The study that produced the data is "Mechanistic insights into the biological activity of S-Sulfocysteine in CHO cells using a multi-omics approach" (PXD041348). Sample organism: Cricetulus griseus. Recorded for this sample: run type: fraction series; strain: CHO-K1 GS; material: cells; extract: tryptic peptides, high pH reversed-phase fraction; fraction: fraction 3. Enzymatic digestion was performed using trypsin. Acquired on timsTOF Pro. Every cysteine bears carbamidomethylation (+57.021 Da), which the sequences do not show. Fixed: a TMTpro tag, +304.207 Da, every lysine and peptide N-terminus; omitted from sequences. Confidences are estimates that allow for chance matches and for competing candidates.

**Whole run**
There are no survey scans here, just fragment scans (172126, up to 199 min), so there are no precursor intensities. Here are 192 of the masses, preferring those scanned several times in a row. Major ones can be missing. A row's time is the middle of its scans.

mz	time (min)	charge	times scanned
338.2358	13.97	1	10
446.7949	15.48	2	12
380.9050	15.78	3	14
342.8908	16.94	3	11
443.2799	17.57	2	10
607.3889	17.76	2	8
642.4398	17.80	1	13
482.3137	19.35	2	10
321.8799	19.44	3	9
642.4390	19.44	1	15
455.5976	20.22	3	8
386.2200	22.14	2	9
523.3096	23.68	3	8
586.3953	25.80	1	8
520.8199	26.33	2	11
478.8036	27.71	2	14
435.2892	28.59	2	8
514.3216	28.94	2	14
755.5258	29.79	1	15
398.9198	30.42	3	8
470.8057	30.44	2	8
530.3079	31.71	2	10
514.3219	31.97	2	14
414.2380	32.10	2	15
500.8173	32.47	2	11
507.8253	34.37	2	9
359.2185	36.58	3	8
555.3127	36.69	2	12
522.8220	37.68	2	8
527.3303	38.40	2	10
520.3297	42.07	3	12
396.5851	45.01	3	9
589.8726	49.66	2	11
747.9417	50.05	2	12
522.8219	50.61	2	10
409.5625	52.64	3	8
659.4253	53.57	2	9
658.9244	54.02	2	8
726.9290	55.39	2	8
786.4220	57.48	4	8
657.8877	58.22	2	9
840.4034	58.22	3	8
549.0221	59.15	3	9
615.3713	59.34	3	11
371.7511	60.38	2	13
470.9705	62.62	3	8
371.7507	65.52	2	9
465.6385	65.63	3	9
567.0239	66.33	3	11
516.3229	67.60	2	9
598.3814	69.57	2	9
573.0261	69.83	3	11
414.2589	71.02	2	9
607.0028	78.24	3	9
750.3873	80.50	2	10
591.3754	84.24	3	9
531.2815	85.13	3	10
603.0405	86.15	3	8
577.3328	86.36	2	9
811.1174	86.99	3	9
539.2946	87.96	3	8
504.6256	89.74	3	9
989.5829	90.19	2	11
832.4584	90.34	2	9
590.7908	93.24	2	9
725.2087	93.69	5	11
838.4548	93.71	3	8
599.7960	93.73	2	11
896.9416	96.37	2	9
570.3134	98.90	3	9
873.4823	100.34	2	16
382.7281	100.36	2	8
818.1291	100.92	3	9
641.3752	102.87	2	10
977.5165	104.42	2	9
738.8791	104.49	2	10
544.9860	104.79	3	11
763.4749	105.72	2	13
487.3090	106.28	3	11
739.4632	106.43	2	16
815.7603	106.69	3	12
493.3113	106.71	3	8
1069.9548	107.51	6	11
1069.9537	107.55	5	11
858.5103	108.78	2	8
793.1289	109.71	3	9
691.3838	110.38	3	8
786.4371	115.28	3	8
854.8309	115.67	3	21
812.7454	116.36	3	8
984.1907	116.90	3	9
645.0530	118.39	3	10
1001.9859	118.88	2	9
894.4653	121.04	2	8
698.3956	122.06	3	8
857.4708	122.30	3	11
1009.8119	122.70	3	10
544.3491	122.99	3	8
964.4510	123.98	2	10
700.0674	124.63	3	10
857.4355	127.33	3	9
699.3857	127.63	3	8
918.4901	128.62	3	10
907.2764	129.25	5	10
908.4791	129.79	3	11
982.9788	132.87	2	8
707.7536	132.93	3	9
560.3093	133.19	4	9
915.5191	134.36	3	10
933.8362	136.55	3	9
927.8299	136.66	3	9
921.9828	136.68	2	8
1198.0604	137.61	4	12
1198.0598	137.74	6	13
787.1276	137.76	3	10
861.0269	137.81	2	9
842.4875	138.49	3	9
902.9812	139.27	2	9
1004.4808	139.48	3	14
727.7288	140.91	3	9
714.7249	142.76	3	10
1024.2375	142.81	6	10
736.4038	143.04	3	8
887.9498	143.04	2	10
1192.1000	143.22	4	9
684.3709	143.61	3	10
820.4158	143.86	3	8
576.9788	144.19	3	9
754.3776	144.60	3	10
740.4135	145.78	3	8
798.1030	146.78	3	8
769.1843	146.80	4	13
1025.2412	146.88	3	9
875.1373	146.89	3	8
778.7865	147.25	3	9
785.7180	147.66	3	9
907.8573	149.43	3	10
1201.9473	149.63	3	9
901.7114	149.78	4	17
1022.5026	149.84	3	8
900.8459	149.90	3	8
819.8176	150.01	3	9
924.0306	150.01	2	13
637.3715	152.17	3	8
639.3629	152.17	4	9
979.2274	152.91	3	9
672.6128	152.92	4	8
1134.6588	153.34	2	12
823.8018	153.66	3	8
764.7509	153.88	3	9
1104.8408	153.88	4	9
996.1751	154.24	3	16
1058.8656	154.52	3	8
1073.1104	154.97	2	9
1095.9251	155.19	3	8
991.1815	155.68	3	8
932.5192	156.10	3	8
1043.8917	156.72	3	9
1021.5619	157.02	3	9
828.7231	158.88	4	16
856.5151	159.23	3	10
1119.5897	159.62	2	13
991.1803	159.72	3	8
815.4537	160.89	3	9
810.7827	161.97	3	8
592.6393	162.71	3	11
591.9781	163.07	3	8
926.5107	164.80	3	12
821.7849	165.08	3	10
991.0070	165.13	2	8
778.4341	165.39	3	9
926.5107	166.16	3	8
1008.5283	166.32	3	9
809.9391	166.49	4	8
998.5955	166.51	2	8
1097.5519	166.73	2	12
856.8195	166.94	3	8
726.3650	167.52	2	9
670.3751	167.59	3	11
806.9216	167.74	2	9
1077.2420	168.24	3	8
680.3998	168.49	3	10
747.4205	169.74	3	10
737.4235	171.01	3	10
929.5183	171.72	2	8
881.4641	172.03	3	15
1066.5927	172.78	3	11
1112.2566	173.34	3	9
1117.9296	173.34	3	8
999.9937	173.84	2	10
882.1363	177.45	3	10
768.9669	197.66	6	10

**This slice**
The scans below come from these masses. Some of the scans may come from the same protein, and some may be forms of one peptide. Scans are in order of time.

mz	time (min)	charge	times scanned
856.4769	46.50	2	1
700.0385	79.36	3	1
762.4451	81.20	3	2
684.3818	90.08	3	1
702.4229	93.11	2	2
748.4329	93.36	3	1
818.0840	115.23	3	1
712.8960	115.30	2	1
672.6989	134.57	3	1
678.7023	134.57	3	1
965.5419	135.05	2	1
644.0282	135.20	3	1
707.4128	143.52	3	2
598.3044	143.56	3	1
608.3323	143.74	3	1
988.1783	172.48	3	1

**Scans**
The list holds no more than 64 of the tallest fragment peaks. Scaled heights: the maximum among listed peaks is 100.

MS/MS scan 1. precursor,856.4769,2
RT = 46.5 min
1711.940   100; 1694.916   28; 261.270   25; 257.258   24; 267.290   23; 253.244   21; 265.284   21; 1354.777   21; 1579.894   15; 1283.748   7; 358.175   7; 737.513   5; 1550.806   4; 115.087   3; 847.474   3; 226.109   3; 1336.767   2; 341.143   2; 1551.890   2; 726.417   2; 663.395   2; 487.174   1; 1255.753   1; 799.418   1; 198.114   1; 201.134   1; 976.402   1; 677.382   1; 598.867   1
Candidate: KPTSSSSAPQN (0.99)
Source protein: Enhancer of mRNA-decapping protein 3 (Edc3, G3HEH3)
Identified fragments:
ion	m/z
y3 +PQN	358.18
b1 +K	737.51
b6(2+)	598.87
b7 +S	1283.75
b8 +A	1354.78
b9(2+) +P	726.42
b10 +Q	1579.89
y3-17	341.14
b8-18	1336.77
a7	1255.75
a10	1551.89
p-18(2+)	847.47
p	1711.94

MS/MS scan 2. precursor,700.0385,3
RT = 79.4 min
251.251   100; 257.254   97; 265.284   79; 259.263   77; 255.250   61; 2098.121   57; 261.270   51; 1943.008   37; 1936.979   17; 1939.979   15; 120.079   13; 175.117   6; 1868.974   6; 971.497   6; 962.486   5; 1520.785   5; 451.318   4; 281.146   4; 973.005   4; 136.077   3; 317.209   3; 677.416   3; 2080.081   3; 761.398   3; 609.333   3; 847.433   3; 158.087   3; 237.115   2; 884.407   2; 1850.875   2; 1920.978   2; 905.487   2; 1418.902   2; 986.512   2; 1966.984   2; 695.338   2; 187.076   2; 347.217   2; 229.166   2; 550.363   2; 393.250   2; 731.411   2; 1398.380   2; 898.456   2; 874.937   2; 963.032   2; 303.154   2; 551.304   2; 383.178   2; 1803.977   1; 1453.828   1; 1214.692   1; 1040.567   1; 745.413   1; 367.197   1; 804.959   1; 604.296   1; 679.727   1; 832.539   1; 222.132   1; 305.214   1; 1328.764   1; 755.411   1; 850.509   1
Candidate: TGDKGFSSTFTGER (0.90)
Source protein: Corrinoid adenosyltransferase MMAB (Mmab, G3HI80)
Identified fragments:
ion	m/z
y1 +R	175.12
y8	884.41
y11 +KGF	1520.79
b6	1214.69
b9(2+) +SST	745.41
b13(2+)	962.49
F immonium	120.08
tag ion	305.21

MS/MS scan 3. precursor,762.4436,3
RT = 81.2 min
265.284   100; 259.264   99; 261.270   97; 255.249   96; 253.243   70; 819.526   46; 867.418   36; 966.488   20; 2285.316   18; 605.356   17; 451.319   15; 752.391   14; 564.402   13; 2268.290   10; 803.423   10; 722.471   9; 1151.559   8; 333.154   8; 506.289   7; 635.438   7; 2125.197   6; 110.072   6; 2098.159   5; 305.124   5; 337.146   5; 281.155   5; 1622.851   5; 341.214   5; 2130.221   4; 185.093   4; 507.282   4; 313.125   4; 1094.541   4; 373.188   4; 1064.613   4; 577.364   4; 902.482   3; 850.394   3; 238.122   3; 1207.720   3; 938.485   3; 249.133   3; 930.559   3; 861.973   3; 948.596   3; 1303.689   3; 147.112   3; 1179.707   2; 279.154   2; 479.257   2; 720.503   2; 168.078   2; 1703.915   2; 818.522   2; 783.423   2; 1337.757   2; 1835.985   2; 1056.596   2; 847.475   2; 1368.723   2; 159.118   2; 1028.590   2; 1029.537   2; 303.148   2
Candidate: KIDENENNGVLK (0.90)
Source protein: DDB1 and CUL4 associated factor 8 (Dcaf8, G3H7Y3)
Identified fragments:
ion	m/z
y1 +K	451.32
y2 +L	564.40
y4 +GV	720.50
b6	1337.76
b8(2+) +NN	783.42
b9 +G	1622.85
y9-17	1303.69
b9-17(2+)	803.42
b10-18	1703.92
p	2285.32

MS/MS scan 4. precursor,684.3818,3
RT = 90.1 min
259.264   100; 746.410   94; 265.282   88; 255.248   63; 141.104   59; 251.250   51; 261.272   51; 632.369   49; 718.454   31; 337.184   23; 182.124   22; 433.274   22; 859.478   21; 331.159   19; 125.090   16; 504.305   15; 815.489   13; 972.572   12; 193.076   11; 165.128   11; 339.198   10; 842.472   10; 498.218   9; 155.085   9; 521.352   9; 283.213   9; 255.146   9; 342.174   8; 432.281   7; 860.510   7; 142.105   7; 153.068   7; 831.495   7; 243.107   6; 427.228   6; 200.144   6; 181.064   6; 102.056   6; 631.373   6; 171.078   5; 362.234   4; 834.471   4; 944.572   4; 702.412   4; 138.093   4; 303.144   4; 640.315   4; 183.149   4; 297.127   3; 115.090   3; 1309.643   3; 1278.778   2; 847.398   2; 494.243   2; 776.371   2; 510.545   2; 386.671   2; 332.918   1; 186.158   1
Candidate: none found

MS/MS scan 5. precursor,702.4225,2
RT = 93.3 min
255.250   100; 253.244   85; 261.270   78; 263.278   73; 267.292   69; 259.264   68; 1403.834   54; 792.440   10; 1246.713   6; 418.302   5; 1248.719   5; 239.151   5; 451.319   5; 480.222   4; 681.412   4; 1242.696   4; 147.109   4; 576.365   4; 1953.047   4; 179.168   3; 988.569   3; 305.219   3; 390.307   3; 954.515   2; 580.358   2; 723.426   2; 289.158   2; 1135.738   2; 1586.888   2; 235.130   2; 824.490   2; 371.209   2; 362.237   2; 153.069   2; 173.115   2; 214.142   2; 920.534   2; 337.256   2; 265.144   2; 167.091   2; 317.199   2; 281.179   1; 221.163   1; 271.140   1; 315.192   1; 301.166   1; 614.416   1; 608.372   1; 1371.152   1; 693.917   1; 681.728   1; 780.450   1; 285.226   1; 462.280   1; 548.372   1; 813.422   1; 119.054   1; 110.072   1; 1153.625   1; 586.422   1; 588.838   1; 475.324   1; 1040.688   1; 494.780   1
Candidate: no reliable match

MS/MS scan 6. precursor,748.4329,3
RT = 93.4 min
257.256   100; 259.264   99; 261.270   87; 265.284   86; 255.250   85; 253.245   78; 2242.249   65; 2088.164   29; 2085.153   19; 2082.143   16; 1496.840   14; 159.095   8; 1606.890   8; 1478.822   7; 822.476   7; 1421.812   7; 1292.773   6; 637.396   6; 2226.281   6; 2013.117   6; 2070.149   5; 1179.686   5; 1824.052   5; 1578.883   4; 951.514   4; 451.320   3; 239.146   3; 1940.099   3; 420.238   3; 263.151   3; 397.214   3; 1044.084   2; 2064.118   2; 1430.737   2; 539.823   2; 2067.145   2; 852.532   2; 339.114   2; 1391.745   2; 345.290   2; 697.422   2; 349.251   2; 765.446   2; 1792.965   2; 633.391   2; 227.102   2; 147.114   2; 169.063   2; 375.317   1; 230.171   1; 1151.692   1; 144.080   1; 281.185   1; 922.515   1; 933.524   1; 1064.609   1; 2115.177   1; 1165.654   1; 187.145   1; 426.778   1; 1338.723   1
Candidate: DKPETLEGQWK (0.90)
Source protein: Methylsterol monooxygenase 1 isoform X1 (Msmo1, A0A3L7IEU5)
Identified fragments:
ion	m/z
y1 +K	451.32
y2 +W	637.40
y3 +Q	765.45
y4 +G	822.48
y5 +E	951.51
y6 +L	1064.61
y7 +T	1165.65
y9 +PE	1391.75
y10 +K	1824.05
b1 +D	420.24
b2 +K	852.53
b2(2+)	426.78
b4(2+) +PE	539.82
b5 +T	1179.69
b6 +L	1292.77
b7 +E	1421.81
b8 +G	1478.82
b9 +Q	1606.89
b10 +W	1792.97
y5-18	933.52
a5	1151.69

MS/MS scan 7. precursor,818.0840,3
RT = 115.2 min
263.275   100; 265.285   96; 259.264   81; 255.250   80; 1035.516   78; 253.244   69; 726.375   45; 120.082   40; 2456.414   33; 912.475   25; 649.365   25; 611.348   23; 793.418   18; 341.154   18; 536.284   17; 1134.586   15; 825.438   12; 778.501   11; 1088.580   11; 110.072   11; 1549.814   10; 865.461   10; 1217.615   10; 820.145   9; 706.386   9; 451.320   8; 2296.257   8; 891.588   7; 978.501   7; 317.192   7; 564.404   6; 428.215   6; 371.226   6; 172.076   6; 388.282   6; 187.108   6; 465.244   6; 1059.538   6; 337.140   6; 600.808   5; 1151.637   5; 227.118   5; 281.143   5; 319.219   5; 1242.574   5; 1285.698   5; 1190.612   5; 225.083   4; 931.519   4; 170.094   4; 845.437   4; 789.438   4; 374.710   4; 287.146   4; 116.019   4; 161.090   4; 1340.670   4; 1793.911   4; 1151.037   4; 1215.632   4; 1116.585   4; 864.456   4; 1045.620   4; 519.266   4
Candidate: CALGSANGVTSAFSVDCK (0.99)
Source protein: Vesicle-trafficking protein SEC22a (H671_4g11748, A0A061I855)
Identified fragments:
ion	m/z
y1 +K	451.32
y2 +C	611.35
y3 +D	726.38
y4 +V	825.44
y5 +S	912.48
y6 +F	1059.54
y8 +SA	1217.62
b1 +C	465.24
b2 +A	536.28
b3 +L	649.37
b4 +G	706.39
b5 +S	793.42
b6 +A	864.46
b7 +N	978.50
b8 +G	1035.52
b9 +V	1134.59
b9-18	1116.59
F immonium	120.08

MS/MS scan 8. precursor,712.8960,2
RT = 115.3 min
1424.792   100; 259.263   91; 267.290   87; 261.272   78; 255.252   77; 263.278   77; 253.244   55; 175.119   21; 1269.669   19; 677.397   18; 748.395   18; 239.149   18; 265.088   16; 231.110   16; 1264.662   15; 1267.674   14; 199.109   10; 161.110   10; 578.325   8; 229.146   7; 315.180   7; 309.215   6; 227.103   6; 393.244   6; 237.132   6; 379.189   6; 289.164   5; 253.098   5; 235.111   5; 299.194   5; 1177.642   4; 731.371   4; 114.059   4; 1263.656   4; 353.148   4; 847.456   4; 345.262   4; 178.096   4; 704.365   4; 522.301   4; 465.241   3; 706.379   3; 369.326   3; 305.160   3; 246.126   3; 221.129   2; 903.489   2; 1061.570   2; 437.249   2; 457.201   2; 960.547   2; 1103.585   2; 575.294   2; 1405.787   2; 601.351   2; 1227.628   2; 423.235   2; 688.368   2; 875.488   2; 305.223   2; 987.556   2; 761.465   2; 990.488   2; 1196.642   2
Candidate: CLVPEVTFR (0.90)
Source protein: Enhancer of mRNA-decapping protein 3 (Edc3, G3HEH3)
Identified fragments:
ion	m/z
y1 +R	175.12
y3 +TF	423.24
y4 +V	522.30
y6 +PE	748.40
y7 +V	847.46
y8 +L	960.55
b1 +C	465.24
b2 +L	578.33
b3 +V	677.40
b5 +PE	903.49
y2-17	305.16
y6-17	731.37
a1	437.25
a5	875.49
p	1424.79

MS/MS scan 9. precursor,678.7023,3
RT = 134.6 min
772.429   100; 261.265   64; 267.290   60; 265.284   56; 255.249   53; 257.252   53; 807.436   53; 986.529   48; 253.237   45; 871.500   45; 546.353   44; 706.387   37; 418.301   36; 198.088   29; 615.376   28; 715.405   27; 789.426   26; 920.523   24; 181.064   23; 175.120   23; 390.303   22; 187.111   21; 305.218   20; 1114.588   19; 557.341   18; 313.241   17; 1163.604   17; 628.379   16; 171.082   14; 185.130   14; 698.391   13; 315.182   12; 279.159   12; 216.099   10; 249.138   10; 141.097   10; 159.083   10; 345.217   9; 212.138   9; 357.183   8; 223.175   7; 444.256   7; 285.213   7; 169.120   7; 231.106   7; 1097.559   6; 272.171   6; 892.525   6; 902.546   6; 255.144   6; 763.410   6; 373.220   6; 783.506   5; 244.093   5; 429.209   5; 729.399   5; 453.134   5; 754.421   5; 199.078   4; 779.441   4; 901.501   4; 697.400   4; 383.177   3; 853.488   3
Candidate: IQCTLQDVGSALATPR (0.99)
Source protein: Corrinoid adenosyltransferase MMAB (Mmab, G3HI80)
Identified fragments:
ion	m/z
y1 +R	175.12
y2 +P	272.17
y3 +T	373.22
y3(2+)	187.11
y4 +A	444.26
y5 +L	557.34
y6 +A	628.38
y7 +S	715.41
y8 +G	772.43
y9 +V	871.50
y10 +D	986.53
y11 +Q	1114.59
b1 +I	418.30
b2 +Q	546.35
b3 +C	706.39
b4 +T	807.44
b5 +L	920.52
b7 +QD	1163.60
y2-17	255.14
y7-18	697.40
y7-17	698.39
y8-18	754.42
y9-18	853.49
y11-17	1097.56
b4-18	789.43
a1	390.30
a4	779.44
a5	892.53
internal-AL	185.13
internal-GSA-18	198.09
internal-GSA	216.10
internal-QD	244.09

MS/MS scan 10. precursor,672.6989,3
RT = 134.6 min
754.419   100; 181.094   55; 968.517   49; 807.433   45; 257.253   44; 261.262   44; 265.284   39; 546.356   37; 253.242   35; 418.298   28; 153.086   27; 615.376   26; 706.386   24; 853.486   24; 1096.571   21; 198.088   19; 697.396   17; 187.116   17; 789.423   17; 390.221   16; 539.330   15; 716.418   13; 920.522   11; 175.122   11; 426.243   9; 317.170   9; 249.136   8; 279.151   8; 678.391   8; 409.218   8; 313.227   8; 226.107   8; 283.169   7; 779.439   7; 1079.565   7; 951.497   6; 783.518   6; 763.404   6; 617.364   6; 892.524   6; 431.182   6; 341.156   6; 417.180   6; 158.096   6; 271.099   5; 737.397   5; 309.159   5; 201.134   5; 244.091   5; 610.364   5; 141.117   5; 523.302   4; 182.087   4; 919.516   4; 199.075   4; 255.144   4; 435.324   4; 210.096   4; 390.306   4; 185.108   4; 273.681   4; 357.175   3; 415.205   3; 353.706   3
Compared with scan 9, this peptide measures about 18.01 Da lighter. Recurring here: that scan's b1, b2, b3, b4 and b5. Shifted by that mass: scan 9's y4 to 426.24, y5 to 539.33, y6 to 610.36, y7 to 697.40, y8 to 754.42.
Candidate: IQCTLQDVGSALAT[Dehydrated]PR (0.85) or another sequence or form (0.15)
Source protein: Corrinoid adenosyltransferase MMAB (Mmab, G3HI80)
Identified fragments:
ion	m/z
y4	426.24
y5 +L	539.33
y6 +A	610.36
y7 +S	697.40
y8 +G	754.42
y9 +V	853.49
y10 +D	968.52
y11 +Q	1096.57
b1 +I	418.30
b2 +Q	546.36
b3 +C	706.39
b4 +T	807.43
b5 +L	920.52
y2-17	255.14
y4-17	409.22
y8-17	737.40
y10-17	951.50
b4-18	789.42
a1	390.31
a3	678.39
a4	779.44
a5	892.52
internal-QD	244.09
internal-LQD	357.18

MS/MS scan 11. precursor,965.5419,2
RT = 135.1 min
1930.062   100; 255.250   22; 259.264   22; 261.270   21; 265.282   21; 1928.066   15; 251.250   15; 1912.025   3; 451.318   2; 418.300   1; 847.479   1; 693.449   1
Candidate: INLSDMQMEIK (0.90)
Source protein: Vesicle-trafficking protein SEC22a (H671_4g11748, A0A061I855)
Identified fragments:
ion	m/z
y1 +K	451.32
y3 +EI	693.45
b1 +I	418.30
b5	847.48
p	1930.06

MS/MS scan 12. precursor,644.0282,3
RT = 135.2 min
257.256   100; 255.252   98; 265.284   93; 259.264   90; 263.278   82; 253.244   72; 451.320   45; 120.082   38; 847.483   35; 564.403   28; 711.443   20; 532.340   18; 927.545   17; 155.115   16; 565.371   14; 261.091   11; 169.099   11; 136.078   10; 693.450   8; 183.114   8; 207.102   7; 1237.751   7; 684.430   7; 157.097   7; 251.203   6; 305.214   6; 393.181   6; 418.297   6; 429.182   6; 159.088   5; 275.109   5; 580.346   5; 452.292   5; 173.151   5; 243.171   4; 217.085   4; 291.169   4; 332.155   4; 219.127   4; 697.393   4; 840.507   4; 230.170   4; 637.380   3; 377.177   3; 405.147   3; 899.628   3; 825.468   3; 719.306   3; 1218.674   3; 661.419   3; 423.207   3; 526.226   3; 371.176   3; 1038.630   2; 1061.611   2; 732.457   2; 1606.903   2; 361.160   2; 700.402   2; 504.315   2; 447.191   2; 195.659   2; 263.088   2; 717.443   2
Same neutral mass as scan 11, at another charge and at about the same time. The peaks in common include that scan's b1, b5, y1 and y3.
Candidate: INLSDMQMEIK (0.90)
Source protein: Vesicle-trafficking protein SEC22a (H671_4g11748, A0A061I855)
Identified fragments:
ion	m/z
y1 +K	451.32
y2 +I	564.40
y3 +E	693.45
b1 +I	418.30
b2 +N	532.34
b4 +LS	732.46
b5 +D	847.48
tag ion	305.21

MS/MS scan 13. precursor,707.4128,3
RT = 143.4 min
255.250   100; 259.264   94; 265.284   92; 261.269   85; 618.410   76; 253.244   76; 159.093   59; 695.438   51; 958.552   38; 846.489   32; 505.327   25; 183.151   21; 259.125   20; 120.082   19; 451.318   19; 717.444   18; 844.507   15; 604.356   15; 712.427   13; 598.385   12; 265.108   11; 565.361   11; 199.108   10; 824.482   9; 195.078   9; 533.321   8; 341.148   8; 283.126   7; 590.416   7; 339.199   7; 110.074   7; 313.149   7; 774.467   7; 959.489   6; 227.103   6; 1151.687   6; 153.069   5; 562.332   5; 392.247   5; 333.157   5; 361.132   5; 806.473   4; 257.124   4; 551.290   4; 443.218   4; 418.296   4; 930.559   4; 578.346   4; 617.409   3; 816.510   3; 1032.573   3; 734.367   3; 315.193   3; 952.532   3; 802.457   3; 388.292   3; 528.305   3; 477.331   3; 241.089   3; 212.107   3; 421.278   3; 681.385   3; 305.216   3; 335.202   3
Candidate: SLLPENPLQEPFK (0.99)
Source protein: Methylsterol monooxygenase 1 isoform X1 (Msmo1, A0A3L7IEU5)
Identified fragments:
ion	m/z
y1 +K	451.32
y2 +F	598.39
y3 +P	695.44
y4 +E	824.48
y5 +Q	952.53
y6(2+) +L	533.32
b1 +S	392.25
b2 +L	505.33
b3 +L	618.41
b5 +PE	844.51
b6 +N	958.55
y4-18	806.47
a2	477.33
a3	590.42
a5	816.51
a6	930.56
internal-PLQ	339.20
F immonium	120.08

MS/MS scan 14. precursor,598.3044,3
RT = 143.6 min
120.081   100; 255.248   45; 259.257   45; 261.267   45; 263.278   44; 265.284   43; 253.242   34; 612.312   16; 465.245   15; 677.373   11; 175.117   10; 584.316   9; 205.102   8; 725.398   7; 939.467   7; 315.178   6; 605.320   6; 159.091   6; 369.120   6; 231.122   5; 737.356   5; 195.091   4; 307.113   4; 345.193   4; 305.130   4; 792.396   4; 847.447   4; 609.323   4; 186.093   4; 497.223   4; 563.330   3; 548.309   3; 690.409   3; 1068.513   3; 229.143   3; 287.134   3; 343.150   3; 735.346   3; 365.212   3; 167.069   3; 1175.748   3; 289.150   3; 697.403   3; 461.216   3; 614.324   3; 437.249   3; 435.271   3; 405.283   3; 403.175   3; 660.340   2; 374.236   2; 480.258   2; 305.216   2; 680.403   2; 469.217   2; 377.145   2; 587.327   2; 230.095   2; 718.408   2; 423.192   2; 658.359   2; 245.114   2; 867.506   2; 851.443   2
Candidate: CFIEFDNFIQR (0.99)
Source protein: Vesicle-trafficking protein SEC22a (H671_4g11748, A0A061I855)
Identified fragments:
ion	m/z
y1 +R	175.12
y4 +FIQ	563.33
y5 +N	677.37
y6 +D	792.40
y7 +F	939.47
y8 +E	1068.51
b1 +C	465.25
b2 +F	612.31
b3 +I	725.40
y5-17	660.34
a1	437.25
a2	584.32
a3	697.40
internal-FDN	377.15
F immonium	120.08
tag ion	305.22

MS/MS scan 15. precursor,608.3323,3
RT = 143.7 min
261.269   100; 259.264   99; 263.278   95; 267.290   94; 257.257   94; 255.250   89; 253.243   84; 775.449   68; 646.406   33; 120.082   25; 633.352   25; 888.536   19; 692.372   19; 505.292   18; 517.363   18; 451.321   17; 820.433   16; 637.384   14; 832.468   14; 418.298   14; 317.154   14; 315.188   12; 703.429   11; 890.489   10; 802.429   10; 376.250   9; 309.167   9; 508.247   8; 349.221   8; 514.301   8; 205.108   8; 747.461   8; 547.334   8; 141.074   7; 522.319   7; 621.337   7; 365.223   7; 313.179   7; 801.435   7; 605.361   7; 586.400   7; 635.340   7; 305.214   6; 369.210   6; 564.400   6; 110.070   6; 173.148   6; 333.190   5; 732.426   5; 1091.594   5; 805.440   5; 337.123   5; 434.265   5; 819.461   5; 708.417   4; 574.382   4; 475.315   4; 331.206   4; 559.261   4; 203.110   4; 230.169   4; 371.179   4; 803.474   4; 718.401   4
Candidate: EAQVSALQALFGER (0.90)
Source protein: Origin recognition complex subunit 5 (Orc5, Q4U3P9)
Identified fragments:
ion	m/z
y4	508.25
y5 +L	621.34
y6 +A	692.37
y7 +Q	820.43
y10 +SAL	1091.59
b1 +E	434.27
b2 +A	505.29
b3 +Q	633.35
b4 +V	732.43
b5 +S	819.46
b6 +A	890.49
b5-18	801.44
b5-17	802.43
a3	605.36
F immonium	120.08
tag ion	305.21

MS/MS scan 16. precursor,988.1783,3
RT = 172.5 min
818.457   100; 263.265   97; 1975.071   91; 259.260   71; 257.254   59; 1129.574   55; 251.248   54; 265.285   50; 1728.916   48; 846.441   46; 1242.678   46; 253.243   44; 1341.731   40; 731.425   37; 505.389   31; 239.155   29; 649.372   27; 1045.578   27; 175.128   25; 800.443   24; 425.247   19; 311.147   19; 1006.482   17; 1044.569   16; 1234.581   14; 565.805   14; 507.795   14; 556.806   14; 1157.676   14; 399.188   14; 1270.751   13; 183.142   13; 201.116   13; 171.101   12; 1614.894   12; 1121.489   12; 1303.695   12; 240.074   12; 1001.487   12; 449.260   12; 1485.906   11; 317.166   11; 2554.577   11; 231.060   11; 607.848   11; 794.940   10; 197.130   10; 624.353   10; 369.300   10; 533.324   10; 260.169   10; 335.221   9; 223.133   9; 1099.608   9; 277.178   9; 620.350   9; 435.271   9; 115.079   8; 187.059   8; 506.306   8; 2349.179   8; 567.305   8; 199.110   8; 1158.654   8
Candidate: DLPTSPVDLVINCLDCPENAFLR (0.90)
Source protein: Enhancer of mRNA-decapping protein 3 (Edc3, G3HEH3)
Identified fragments:
ion	m/z
y3 +FLR	435.27
y4 +A	506.31
y5 +N	620.35
y7 +PE	846.44
y8 +C	1006.48
y9 +D	1121.49
y10 +L	1234.58
b2 +DL	533.32
b4 +PT	731.43
b5 +S	818.46
b9	1242.68
b13	1728.92
b5-18	800.44
internal-SPVD	399.19

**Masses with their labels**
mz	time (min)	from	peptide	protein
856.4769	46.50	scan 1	KPTSSSSAPQN	Edc3
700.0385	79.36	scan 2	TGDKGFSSTFTGER	Mmab
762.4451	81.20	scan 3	KIDENENNGVLK	Dcaf8
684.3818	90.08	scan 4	unknown	-
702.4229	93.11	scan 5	unknown	-
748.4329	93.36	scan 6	DKPETLEGQWK	Msmo1
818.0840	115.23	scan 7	CALGSANGVTSAFSVDCK	Vesicle-trafficking protein SEC22a (A0A061I855)
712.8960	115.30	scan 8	CLVPEVTFR	Edc3
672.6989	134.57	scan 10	IQCTLQDVGSALAT[Dehydrated]PR	Mmab
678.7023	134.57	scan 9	IQCTLQDVGSALATPR	Mmab
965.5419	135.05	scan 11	INLSDMQMEIK	Vesicle-trafficking protein SEC22a (A0A061I855)
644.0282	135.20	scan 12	INLSDMQMEIK	Vesicle-trafficking protein SEC22a (A0A061I855)
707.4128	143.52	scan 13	SLLPENPLQEPFK	Msmo1
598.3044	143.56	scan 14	CFIEFDNFIQR	Vesicle-trafficking protein SEC22a (A0A061I855)
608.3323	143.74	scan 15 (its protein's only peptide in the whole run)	EAQVSALQALFGER	Orc5 (rests on one peptide)
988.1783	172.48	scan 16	DLPTSPVDLVINCLDCPENAFLR	Edc3

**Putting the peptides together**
- Scans 1, 8 and 16: 3 peptides of Enhancer of mRNA-decapping protein 3 (Edc3, G3HEH3). These scans cover residues 47-55, 106-116 and 398-420 of its 508 residues.
- Scans 2, 9 and 10: 2 peptides of Corrinoid adenosyltransferase MMAB (Mmab, G3HI80). These scans cover residues 56-69 and 111-126 of its 237 residues.
- Scans 6 and 13: 2 peptides of Methylsterol monooxygenase 1 isoform X1 (Msmo1, A0A3L7IEU5). These scans cover residues 22-34 and 86-96 of its 292 residues.
- Scans 7, 11, 12 and 14: 3 peptides of Vesicle-trafficking protein SEC22a (H671_4g11748, A0A061I855). These scans cover residues 127-137, 152-162 and 172-189 of its 323 residues.